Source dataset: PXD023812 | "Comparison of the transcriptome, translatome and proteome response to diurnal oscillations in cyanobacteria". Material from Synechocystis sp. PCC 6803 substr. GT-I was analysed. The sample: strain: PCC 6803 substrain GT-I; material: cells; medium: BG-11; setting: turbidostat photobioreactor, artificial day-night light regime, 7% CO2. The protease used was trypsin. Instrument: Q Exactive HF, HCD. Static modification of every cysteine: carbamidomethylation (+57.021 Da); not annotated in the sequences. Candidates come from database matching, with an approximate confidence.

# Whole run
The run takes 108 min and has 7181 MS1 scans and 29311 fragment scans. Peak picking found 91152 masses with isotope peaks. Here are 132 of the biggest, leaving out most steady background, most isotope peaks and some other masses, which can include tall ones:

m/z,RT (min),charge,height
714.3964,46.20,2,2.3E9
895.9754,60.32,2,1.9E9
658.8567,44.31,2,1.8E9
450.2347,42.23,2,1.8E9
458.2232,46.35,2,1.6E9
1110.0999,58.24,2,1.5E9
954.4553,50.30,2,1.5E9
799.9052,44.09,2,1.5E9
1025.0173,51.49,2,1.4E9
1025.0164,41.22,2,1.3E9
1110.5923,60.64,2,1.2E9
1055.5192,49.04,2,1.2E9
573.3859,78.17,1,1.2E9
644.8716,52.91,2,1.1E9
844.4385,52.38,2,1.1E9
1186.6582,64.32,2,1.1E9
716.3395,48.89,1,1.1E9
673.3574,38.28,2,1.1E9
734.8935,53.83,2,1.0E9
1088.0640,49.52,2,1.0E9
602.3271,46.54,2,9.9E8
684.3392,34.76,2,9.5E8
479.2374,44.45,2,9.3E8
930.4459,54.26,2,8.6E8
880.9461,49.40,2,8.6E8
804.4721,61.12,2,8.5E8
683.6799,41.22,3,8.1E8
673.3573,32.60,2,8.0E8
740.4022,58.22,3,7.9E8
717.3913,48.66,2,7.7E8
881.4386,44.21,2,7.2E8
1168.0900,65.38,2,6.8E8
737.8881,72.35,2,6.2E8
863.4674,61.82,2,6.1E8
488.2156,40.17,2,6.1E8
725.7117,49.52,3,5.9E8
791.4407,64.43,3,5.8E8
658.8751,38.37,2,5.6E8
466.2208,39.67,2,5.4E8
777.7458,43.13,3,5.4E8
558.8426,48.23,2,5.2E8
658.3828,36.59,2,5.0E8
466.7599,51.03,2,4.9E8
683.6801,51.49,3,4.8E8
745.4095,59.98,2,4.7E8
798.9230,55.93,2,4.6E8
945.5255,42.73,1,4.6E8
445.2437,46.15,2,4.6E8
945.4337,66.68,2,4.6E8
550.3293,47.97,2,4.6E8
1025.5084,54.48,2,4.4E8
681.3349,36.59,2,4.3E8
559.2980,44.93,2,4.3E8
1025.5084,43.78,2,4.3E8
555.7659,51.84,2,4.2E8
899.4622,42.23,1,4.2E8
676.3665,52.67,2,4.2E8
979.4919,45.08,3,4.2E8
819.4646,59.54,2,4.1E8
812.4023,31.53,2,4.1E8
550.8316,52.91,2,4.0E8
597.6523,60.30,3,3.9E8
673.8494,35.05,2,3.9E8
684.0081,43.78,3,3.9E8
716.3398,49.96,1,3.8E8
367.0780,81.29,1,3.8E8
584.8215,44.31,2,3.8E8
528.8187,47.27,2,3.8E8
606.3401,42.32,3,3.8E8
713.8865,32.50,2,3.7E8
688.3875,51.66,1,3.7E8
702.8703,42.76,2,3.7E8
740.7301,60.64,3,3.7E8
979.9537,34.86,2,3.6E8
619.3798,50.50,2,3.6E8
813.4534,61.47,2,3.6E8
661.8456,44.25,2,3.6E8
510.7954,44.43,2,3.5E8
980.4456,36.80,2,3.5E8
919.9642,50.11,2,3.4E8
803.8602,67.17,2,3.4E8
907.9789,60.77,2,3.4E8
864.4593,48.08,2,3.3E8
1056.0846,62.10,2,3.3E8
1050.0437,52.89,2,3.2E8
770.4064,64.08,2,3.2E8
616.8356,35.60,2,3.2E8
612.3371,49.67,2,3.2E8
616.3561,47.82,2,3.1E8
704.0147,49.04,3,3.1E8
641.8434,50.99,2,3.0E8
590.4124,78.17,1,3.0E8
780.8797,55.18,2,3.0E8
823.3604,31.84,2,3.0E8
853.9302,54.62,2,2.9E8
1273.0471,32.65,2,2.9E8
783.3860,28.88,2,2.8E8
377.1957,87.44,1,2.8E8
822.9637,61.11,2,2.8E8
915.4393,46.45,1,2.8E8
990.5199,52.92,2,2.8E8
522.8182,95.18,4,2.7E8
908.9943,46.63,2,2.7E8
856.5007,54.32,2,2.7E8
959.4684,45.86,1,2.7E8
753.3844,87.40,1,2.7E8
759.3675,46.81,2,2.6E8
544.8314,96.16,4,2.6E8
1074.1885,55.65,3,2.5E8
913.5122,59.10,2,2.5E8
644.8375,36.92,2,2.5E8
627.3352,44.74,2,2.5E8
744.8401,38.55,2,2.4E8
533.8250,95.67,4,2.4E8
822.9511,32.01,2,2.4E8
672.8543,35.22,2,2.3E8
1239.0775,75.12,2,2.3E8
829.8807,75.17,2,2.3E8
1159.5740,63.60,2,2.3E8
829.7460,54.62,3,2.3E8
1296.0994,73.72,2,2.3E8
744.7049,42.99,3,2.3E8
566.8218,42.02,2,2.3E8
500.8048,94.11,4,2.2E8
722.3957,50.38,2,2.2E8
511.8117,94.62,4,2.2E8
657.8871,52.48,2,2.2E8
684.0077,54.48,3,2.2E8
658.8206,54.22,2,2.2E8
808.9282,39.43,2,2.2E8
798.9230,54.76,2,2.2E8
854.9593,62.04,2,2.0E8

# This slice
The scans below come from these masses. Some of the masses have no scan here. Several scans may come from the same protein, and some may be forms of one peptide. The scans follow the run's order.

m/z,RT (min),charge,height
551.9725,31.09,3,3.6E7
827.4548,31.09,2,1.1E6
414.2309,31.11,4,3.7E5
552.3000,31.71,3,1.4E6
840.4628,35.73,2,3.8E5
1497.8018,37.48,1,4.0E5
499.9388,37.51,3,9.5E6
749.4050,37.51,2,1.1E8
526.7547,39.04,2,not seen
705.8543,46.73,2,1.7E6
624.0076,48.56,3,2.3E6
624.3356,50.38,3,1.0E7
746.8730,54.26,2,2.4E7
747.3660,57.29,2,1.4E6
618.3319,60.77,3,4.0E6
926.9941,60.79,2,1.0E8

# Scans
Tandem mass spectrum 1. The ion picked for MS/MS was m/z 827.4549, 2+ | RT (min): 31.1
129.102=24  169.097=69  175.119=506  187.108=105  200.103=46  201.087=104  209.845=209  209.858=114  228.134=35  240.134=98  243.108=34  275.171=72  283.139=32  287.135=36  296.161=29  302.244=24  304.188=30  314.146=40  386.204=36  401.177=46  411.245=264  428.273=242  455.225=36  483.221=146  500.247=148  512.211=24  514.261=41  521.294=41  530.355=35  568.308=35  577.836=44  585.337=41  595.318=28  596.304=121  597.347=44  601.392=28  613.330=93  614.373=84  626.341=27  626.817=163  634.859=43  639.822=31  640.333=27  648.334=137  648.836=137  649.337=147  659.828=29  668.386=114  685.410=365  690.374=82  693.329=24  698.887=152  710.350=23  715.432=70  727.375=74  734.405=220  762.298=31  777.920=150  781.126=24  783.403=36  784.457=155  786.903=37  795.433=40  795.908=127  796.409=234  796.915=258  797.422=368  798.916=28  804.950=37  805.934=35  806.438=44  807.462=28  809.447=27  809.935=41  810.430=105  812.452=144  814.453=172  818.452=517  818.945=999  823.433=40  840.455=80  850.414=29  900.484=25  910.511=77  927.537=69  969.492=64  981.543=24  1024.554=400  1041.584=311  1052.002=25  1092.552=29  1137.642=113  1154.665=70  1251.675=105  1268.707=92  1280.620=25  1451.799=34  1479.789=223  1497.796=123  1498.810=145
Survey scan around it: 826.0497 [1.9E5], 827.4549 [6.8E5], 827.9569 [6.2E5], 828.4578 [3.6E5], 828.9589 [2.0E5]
Putative peptide: VSAQNINIEASVPRR (0.99)
Ion assignments: y1 175.119, y3 428.273, y5 614.373, y6 685.410, y7 814.453, y8 927.537, y9 1041.584, y9^2 521.294, y10 1154.665, y10^2 577.836, y11 1268.707, y11^2 634.859, y12^2 698.887, y13^2 734.405, y14^2 777.920, b2 187.108, b4 386.204, b5 500.247, b6 613.330, b7 727.375, b8 840.455, b9 969.492, b14 1479.789, y3-NH3 411.245, y5-NH3 597.347, y6-NH3 668.386, y7-NH3 797.422, y8-NH3 910.511, y9-NH3 1024.554, y10-NH3 1137.642, y11-NH3 1251.675, y11-NH3^2 626.341, y12-NH3^2 690.374, b2-H2O 169.097, b3-H2O 240.134, b5-NH3 483.221, b6-H2O 595.318, b6-NH3 596.304, b7-NH3 710.350, b8-NH3 823.433, a6 585.337, a14 1451.799, parent-H2O^2 818.452, parent-NH3^2 818.945, AQ internal 200.103, EA internal 201.087, NI internal 228.134, QN internal 243.108, SAQ internal 287.135, AQN internal 314.146, SAQN internal 401.177

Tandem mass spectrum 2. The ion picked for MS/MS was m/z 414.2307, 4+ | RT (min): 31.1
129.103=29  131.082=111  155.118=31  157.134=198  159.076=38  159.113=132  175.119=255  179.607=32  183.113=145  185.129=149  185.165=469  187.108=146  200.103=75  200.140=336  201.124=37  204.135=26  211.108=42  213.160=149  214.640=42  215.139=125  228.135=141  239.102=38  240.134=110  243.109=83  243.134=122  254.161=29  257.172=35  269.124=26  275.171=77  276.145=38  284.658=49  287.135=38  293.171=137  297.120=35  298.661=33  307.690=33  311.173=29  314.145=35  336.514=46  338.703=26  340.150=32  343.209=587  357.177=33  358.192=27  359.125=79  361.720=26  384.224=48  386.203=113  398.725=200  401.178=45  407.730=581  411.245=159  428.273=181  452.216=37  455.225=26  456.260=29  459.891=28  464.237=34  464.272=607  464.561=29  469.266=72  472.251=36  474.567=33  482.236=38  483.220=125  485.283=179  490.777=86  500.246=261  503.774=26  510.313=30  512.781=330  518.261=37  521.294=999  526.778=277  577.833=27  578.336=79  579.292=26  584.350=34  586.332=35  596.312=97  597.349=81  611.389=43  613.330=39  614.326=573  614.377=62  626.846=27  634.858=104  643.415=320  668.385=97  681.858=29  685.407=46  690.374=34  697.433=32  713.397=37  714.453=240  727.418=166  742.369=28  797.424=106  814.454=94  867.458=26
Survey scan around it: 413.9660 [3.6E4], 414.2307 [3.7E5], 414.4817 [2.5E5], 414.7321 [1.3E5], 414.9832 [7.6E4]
Same neutral mass as scan 1, in a different charge state and at about the same time. The peaks in common include scan 1's y1, y3, y5, y6, y7, y9^2, y10^2 and y11^2.
Putative peptide: VSAQNINIEASVPRR (0.99)
Ion assignments: y1 175.119, y3 428.273, y3^2 214.640, y5 614.377, y5^2 307.690, y6 685.407, y6^2 343.209, y7 814.454, y7^2 407.730, y8^2 464.272, y9^2 521.294, y10^2 577.833, y11^2 634.858, b2 187.108, b4 386.203, b5 500.246, b6 613.330, y3-NH3 411.245, y4-NH3 510.313, y5-NH3 597.349, y6-NH3 668.385, y7-NH3 797.424, y7-H2O^2 398.725, y9-NH3^2 512.781, y12-NH3^2 690.374, b3-H2O 240.134, b5-H2O 482.236, b5-NH3 483.220, a2 159.113, a5 472.251, SA-CO internal 131.082, SA internal 159.076, AQ internal 200.103, NI-CO internal 200.140, IE-CO internal 215.139, NI internal 228.135, QN internal 243.109, IE internal 243.134, PR internal 254.161, SAQ-H2O internal 269.124, SAQ internal 287.135, AQN internal 314.145, NIE internal 357.177, SAQN internal 401.178

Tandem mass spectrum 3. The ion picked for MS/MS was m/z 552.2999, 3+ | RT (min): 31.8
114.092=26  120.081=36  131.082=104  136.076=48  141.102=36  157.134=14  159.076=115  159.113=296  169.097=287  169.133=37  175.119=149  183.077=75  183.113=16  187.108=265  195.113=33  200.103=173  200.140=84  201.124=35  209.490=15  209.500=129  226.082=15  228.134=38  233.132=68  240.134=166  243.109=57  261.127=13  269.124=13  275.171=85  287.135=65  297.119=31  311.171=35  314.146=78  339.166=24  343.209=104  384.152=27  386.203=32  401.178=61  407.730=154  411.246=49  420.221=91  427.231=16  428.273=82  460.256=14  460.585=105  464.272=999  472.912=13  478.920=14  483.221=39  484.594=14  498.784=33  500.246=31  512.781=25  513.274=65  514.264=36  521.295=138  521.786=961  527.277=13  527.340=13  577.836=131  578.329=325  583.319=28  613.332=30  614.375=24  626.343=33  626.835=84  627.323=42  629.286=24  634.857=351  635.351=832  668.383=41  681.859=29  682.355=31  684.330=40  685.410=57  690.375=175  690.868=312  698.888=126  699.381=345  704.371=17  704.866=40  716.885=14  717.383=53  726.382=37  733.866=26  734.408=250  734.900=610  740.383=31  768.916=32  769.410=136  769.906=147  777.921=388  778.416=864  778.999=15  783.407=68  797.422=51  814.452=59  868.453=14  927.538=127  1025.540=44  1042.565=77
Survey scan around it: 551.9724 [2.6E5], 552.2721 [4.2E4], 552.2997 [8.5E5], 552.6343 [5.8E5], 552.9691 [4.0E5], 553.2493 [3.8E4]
Against scan 1, the neutral mass is about 0.98 Da heavier. Shared peaks include that scan's b5, b6, y1, y3, y5, y6, y7 and y8. Moved by the same mass, divided by the ion's charge: scan 1's y9 to 1042.565, y9^2 to 521.786, y10^2 to 578.329, y11^2 to 635.351, y12^2 to 699.381.
Putative peptide: VSAQNIN[Deamidated]IEASVPRR (0.99)
Ion assignments: y1 175.119, y3 428.273, y4 527.340, y5 614.375, y6 685.410, y6^2 343.209, y7 814.452, y7^2 407.730, y8 927.538, y8^2 464.272, y9 1042.565, y9^2 521.786, y10^2 578.329, y11^2 635.351, y12^2 699.381, y13^2 734.900, y14^2 778.416, b2 187.108, b4 386.203, b5 500.246, b6 613.332, y3-NH3 411.246, y6-NH3 668.383, y7-NH3 797.422, y9-NH3 1025.540, y9-H2O^2 512.781, y9-NH3^2 513.274, y11-H2O^2 626.343, y11-NH3^2 626.835, y12-H2O^2 690.375, y12-NH3^2 690.868, y13-NH3^2 726.382, y14-H2O^2 769.410, y14-NH3^2 769.906, b2-H2O 169.097, b3-H2O 240.134, b5-NH3 483.221, a2 159.113, SA-CO internal 131.082, SA internal 159.076, AQ internal 200.103, NI-CO internal 200.140, NI internal 228.134, QN internal 243.109, SAQ-H2O internal 269.124, SAQ internal 287.135, AQN internal 314.146, SAQN internal 401.178, AQNI internal 427.231

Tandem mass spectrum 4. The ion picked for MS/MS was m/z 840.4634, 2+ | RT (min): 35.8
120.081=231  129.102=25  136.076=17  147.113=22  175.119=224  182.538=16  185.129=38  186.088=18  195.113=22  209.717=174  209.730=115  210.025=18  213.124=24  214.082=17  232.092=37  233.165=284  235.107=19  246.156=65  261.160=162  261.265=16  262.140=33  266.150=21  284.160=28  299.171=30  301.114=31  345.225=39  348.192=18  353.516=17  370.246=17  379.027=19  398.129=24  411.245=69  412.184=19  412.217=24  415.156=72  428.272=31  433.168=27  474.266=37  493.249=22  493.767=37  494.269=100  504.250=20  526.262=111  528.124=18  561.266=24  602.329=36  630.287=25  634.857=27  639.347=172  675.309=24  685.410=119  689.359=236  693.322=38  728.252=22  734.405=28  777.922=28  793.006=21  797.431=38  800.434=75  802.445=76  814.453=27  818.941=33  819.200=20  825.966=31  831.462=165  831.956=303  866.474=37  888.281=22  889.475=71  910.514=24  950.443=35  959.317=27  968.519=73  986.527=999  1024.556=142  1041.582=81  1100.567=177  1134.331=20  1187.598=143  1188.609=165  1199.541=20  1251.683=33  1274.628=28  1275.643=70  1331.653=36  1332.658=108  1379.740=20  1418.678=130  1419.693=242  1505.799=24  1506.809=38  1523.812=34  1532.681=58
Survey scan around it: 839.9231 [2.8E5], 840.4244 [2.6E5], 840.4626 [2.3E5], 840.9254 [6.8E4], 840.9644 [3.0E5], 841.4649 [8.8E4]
Compared with scan 1, this peptide measures about 26.02 Da heavier. The peaks in common include that scan's y1, y3, y6, y7, y9, y11^2, y13^2 and y14^2. Moved by the same mass: that scan's b2 to 213.124, b4 to 412.217, b5 to 526.262, b6 to 639.347, b8 to 866.474.
Putative peptide: [Delta:H(2)C(2)]-VSAQNINIEASVPRR (0.90)
Ion assignments: y1 175.119, y3 428.272, y6 685.410, y7 814.453, y9 1041.582, y11^2 634.857, y13^2 734.405, y14^2 777.922, b2 213.124, b3 284.160, b4 412.217, b5 526.262, b6 639.347, b8 866.474, b14 1505.799, y3-NH3 411.245, y7-NH3 797.431, y8-NH3 910.514, y9-NH3 1024.556, y11-NH3 1251.683, y12-NH3 1379.740, b2-H2O 195.113, b3-H2O 266.150, a2 185.129, parent-H2O^2 831.462, parent-NH3^2 831.956, b14 isotope 1506.809

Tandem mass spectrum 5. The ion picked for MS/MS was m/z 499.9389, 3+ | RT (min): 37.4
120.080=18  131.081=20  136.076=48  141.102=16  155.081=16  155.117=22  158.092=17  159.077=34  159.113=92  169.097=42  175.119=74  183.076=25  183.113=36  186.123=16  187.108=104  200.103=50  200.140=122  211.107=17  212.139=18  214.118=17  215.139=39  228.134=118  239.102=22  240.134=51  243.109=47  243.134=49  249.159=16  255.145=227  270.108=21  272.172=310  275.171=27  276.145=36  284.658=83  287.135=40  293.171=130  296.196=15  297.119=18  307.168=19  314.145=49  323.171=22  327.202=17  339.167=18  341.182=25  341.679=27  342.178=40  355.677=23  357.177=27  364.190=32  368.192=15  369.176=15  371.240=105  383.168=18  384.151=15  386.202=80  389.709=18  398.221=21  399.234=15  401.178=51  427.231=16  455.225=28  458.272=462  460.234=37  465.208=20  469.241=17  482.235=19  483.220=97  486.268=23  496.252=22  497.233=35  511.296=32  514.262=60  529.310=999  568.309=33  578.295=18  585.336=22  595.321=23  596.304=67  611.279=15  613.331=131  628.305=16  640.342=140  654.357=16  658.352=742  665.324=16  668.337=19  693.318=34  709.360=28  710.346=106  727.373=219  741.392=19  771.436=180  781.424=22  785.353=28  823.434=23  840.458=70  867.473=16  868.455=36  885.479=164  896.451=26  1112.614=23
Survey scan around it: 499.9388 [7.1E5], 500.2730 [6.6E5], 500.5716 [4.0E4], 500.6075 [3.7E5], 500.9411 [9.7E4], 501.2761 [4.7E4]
Compared with scan 2, this peptide measures about 156.10 Da lighter. The peaks in common include that scan's b2, b4, b6 and y1. Moved by the same mass: that scan's y3 to 272.172 (y2 here), y5 to 458.272 (y4 here), y6 to 529.310 (y5 here), y7 to 658.352 (y6 here).
Putative peptide: VSAQNINIEASVPR (0.99)
Ion assignments: y1 175.119, y2 272.172, y3 371.240, y3^2 186.123, y4 458.272, y5 529.310, y6 658.352, y7 771.436, y8 885.479, y10 1112.614, b2 187.108, b4 386.202, b6 613.331, b7 727.373, b8 840.458, y1-NH3 158.092, y2-NH3 255.145, y5-H2O 511.296, y6-H2O 640.342, y8-H2O 867.473, y8-NH3 868.455, b2-H2O 169.097, b3-H2O 240.134, b4-H2O 368.192, b4-NH3 369.176, b5-H2O 482.235, b5-NH3 483.220, b6-H2O 595.321, b6-NH3 596.304, b7-H2O 709.360, b7-NH3 710.346, b8-NH3 823.434, a2 159.113, a6 585.336, SA-CO internal 131.081, SA internal 159.077, AQ internal 200.103, NI-CO internal 200.140, IE-CO internal 215.139, NI internal 228.134, QN internal 243.109, IE internal 243.134, SAQ internal 287.135, AQN internal 314.145, NIE-H2O internal 339.167, NIN internal 342.178, NIE internal 357.177, SAQN internal 401.178, AQNI internal 427.231

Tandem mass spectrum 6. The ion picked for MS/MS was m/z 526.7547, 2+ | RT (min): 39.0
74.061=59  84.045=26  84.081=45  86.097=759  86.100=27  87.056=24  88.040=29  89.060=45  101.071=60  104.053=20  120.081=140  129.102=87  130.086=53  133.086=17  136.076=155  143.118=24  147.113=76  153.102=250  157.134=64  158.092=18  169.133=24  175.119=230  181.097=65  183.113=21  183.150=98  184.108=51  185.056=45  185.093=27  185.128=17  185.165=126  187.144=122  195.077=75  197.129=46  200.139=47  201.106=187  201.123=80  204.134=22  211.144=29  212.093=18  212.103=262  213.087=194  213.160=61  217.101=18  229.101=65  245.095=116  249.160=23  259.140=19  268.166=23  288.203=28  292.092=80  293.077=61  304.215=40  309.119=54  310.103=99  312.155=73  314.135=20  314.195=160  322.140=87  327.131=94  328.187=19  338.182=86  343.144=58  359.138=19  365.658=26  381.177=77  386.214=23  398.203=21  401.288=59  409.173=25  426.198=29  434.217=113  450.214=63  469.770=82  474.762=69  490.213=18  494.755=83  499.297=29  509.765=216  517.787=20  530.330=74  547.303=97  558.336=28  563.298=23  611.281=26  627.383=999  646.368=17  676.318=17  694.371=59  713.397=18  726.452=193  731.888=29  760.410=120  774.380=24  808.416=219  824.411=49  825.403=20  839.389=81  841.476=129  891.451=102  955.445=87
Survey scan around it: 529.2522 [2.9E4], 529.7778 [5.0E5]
Putative peptide: PM[Oxidation]NFLGMAR (0.90)
Ion assignments: y1 175.119, y4 434.217, y5 547.303, y6 694.371, y7 808.416, y8 955.445, b2 245.095, b3 359.138, b6 676.318, y1-NH3 158.092, y8-CH4SO 891.451, b2-CH4SO 181.097, a2 217.101, parent-CH4SO^2 494.755, immonium L/I 86.097, immonium N 87.056, immonium M 104.053, immonium F 120.081

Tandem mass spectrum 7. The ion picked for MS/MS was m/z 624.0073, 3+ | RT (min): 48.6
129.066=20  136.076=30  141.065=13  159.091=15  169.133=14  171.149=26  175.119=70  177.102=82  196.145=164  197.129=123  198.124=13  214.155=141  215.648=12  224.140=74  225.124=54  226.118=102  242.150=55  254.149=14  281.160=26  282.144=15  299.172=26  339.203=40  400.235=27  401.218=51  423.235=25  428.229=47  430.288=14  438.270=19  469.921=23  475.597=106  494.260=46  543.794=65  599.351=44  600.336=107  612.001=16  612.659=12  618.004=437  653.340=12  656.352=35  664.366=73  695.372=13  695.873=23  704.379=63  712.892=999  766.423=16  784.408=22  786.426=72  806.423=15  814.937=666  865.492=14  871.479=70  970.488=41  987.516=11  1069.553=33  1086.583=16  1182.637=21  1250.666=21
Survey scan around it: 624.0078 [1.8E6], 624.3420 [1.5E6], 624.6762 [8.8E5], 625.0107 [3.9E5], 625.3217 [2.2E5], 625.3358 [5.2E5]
Putative peptide: QLGFPQIVWQNEVRR (0.99)
Ion assignments: y1 175.119, y3 430.288, y3^2 215.648, y6^2 401.218, y7 987.516, y7^2 494.260, y8 1086.583, y8^2 543.794, y9^2 600.336, y10^2 664.366, y11^2 712.892, y12^2 786.426, y13^2 814.937, y14^2 871.479, b2 242.150, b3 299.172, y5-NH3 656.352, y6-NH3 784.408, y7-NH3 970.488, y8-NH3 1069.553, y9-NH3 1182.637, y11-NH3^2 704.379, y13-NH3^2 806.423, b2-H2O 224.140, b2-NH3 225.124, b3-H2O 281.160, b3-NH3 282.144, b4-H2O 428.229, b6-H2O 653.340, b7-H2O 766.423, b8-H2O 865.492, a2 214.155, parent-H2O^3 618.004, PQ-CO internal 198.124, PQ internal 226.118, PQI internal 339.203, PQIV internal 438.270, immonium W 159.091

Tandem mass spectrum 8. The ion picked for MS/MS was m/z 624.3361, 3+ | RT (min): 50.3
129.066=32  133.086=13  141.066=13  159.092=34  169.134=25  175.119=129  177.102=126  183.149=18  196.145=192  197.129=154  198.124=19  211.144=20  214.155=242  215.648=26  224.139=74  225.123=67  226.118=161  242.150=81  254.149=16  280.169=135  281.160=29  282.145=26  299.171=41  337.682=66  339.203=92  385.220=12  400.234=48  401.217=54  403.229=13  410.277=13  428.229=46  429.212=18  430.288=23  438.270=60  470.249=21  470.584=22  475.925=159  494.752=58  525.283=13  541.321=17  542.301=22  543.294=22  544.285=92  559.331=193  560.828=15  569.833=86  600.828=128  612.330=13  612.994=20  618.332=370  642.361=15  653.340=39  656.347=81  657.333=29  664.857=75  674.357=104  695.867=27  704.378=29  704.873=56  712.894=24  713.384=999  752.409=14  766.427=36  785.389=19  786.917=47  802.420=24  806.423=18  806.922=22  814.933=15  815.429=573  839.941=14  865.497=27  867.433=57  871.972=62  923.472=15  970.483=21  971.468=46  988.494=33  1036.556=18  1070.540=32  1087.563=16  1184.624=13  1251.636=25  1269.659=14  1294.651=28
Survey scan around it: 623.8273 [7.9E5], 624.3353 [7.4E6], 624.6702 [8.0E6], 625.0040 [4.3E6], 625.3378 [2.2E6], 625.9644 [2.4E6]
Compared with scan 7, this peptide measures about 0.99 Da heavier. The peaks in common include scan 7's b2, b3, y1, y3 and y3^2. Moved by the same mass, divided by the ion's charge: scan 7's y7 to 988.494, y7^2 to 494.752, y8 to 1087.563, y8^2 to 544.285, y9^2 to 600.828.
Putative peptide: QLGFPQIVWQN[Deamidated]EVRR (0.99)
Ion assignments: y1 175.119, y3 430.288, y3^2 215.648, y4 559.331, y4^2 280.169, y5 674.357, y5^2 337.682, y6 802.420, y7 988.494, y7^2 494.752, y8 1087.563, y8^2 544.285, y9^2 600.828, y10^2 664.857, y11^2 713.384, y12^2 786.917, y13^2 815.429, y14^2 871.972, b2 242.150, b3 299.171, b5 543.294, y4-H2O 541.321, y4-NH3 542.301, y5-H2O 656.347, y5-NH3 657.333, y6-NH3 785.389, y7-H2O 970.483, y7-NH3 971.468, y8-NH3 1070.540, y11-H2O^2 704.378, y11-NH3^2 704.873, y13-H2O^2 806.423, y13-NH3^2 806.922, b2-H2O 224.139, b2-NH3 225.123, b3-H2O 281.160, b3-NH3 282.145, b4-H2O 428.229, b4-NH3 429.212, b5-H2O 525.283, b6-H2O 653.340, b7-H2O 766.427, b8-H2O 865.497, b11-H2O 1294.651, b14-H2O^2 839.941, a2 214.155, parent-H2O^3 618.332, PQ-CO internal 198.124, PQ internal 226.118, PQI internal 339.203, EVR internal 385.220, PQIV internal 438.270, PQIVWQ internal 752.409, immonium W 159.092

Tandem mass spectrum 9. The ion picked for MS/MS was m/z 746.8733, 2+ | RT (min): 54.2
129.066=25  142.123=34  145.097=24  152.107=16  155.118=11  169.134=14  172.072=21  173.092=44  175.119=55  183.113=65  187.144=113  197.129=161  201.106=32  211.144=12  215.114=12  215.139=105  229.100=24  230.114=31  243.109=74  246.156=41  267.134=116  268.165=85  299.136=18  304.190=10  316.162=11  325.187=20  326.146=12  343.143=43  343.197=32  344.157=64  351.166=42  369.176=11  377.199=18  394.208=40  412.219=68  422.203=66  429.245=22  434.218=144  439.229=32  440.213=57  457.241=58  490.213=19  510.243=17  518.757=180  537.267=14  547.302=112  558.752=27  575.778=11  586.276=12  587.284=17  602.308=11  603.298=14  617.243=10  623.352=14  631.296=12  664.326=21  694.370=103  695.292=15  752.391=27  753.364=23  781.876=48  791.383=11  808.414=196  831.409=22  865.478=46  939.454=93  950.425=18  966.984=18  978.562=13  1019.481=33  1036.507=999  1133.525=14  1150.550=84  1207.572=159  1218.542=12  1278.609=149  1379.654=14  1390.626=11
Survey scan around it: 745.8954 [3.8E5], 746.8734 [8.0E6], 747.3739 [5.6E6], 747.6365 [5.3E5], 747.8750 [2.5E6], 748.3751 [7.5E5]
Relative to scan 6, the neutral mass is about 440.24 Da heavier. Recurring here: that scan's y1, y4, y5, y6 and y7.
Putative peptide: LTAGNPMNFLGMAR (0.99)
Ion assignments: y1 175.119, y2 246.156, y3 377.199, y4 434.218, y5 547.302, y6 694.370, y7 808.414, y8 939.454, y9 1036.507, y9^2 518.757, y10 1150.550, y10^2 575.778, y11 1207.572, y12 1278.609, y13 1379.654, b2 215.139, b4 343.197, b5 457.241, y7-NH3 791.383, y9-NH3 1019.481, y9-NH3^2 510.243, y10-NH3 1133.525, y12-NH3^2 631.296, b2-H2O 197.129, b3-H2O 268.165, b4-H2O 325.187, b5-H2O 439.229, b5-NH3 440.213, b6-NH3 537.267, a2 187.144, a5 429.245, TA-CO internal 145.097, GN internal 172.072, TA internal 173.092, PM-CO internal 201.106, PM internal 229.100, TAG internal 230.114, AGN internal 243.109, NPM internal 343.143, TAGN internal 344.157, PMNF internal 490.213, PMNFL internal 603.298
Another precursor seems to contribute: AGEGPTLIEALTYR, charge 2, m/z 745.90; its peaks: b2 129.066, y5 623.352, y6 752.391, y7 865.478, y8 978.562

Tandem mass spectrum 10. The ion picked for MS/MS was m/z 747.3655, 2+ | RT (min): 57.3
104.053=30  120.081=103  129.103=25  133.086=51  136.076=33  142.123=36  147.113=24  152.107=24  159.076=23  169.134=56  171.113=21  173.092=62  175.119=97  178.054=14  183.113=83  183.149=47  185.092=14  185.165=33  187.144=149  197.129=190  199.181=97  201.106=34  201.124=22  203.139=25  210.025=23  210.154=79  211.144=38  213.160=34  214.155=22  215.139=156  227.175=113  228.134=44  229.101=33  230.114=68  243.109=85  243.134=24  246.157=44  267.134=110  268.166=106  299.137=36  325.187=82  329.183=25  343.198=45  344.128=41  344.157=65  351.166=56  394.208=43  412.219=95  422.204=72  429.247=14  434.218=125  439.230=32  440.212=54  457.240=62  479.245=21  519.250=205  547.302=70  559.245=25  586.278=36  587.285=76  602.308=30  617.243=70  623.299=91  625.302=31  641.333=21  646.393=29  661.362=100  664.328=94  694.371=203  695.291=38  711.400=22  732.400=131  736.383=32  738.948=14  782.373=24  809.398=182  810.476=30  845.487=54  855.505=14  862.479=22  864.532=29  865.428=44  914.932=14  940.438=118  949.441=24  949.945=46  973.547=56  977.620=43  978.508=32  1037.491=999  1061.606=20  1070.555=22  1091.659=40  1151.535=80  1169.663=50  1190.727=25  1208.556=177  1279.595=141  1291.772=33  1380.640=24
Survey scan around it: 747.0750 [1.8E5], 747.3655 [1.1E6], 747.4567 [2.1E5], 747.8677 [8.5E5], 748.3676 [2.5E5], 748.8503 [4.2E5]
Relative to scan 9, this peptide measures about 0.98 Da heavier. The peaks in common include that scan's b2, b4, b5, y1, y2, y4, y5 and y6. Shifted by that mass, divided by the ion's charge: scan 9's y7 to 809.398, y8 to 940.438, y9 to 1037.491, y9^2 to 519.250, y10 to 1151.535.
Putative peptide: LTAGNPMN[Deamidated]FLGMAR (0.99)
Ion assignments: y1 175.119, y2 246.157, y4 434.218, y5 547.302, y6 694.371, y7 809.398, y8 940.438, y9 1037.491, y9^2 519.250, y10 1151.535, y11 1208.556, y12 1279.595, y13 1380.640, b2 215.139, b4 343.198, b5 457.240, b2-H2O 197.129, b3-H2O 268.166, b4-H2O 325.187, b5-H2O 439.230, b5-NH3 440.212, a2 187.144, a5 429.247, LG internal 171.113, TA internal 173.092, PM-CO internal 201.106, PM internal 229.101, TAG internal 230.114, AGN internal 243.109, PMN[Deamidated] internal 344.128, TAGN internal 344.157, immonium M 104.053, immonium F 120.081

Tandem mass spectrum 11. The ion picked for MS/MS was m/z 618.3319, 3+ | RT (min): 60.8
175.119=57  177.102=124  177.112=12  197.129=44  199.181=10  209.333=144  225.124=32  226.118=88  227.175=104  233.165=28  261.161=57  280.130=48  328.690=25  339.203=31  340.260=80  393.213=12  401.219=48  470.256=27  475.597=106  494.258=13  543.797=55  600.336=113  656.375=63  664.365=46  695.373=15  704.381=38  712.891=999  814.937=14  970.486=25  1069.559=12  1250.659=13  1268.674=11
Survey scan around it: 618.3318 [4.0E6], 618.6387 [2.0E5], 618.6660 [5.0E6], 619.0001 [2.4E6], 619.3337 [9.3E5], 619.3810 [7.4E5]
Compared with scan 7, this peptide measures about 17.03 Da lighter. Recurring here: scan 7's y1, y6^2, y7^2, y8^2, y9^2, y10^2, y11^2 and y13^2. Moved by the same mass: that scan's b2 to 225.124.
Putative peptide: [Gln->pyro-Glu]-QLGFPQIVWQNEVRR (0.99)
Ion assignments: y1 175.119, y6^2 401.219, y7^2 494.258, y8^2 543.797, y9^2 600.336, y10^2 664.365, y11^2 712.891, y13^2 814.937, b2 225.124, y7-NH3 970.486, y8-NH3 1069.559, y11-NH3^2 704.381, a2 197.129, PQ internal 226.118, PQI internal 339.203

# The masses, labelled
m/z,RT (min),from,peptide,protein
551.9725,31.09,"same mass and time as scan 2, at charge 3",VSAQNINIEASVPRR,cpcG
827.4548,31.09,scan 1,VSAQNINIEASVPRR,cpcG
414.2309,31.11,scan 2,VSAQNINIEASVPRR,cpcG
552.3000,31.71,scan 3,VSAQNIN[Deamidated]IEASVPRR,cpcG
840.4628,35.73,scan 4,[Delta:H(2)C(2)]-VSAQNINIEASVPRR,cpcG
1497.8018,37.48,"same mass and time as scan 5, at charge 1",VSAQNINIEASVPR,cpcG
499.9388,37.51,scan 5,VSAQNINIEASVPR,cpcG
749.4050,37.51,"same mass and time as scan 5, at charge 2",VSAQNINIEASVPR,cpcG
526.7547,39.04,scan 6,PM[Oxidation]NFLGMAR,cpcG
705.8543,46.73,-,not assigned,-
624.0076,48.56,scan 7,QLGFPQIVWQNEVRR,cpcG
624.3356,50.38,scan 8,QLGFPQIVWQN[Deamidated]EVRR,cpcG
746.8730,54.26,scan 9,LTAGNPMNFLGMAR,cpcG
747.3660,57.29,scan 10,LTAGNPMN[Deamidated]FLGMAR,cpcG
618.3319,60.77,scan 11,[Gln->pyro-Glu]-QLGFPQIVWQNEVRR,cpcG
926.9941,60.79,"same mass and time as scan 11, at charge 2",[Gln->pyro-Glu]-QLGFPQIVWQNEVRR,cpcG

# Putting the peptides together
- Scans 1, 2, 3, 4, 5, 6, 7, 8, 9, 10 and 11: 5 peptides of Phycobilisome rod-core linker polypeptide CpcG (cpcG, P73093). These scans cover residues 188-202, 210-223 and 235-249 of its 249 residues.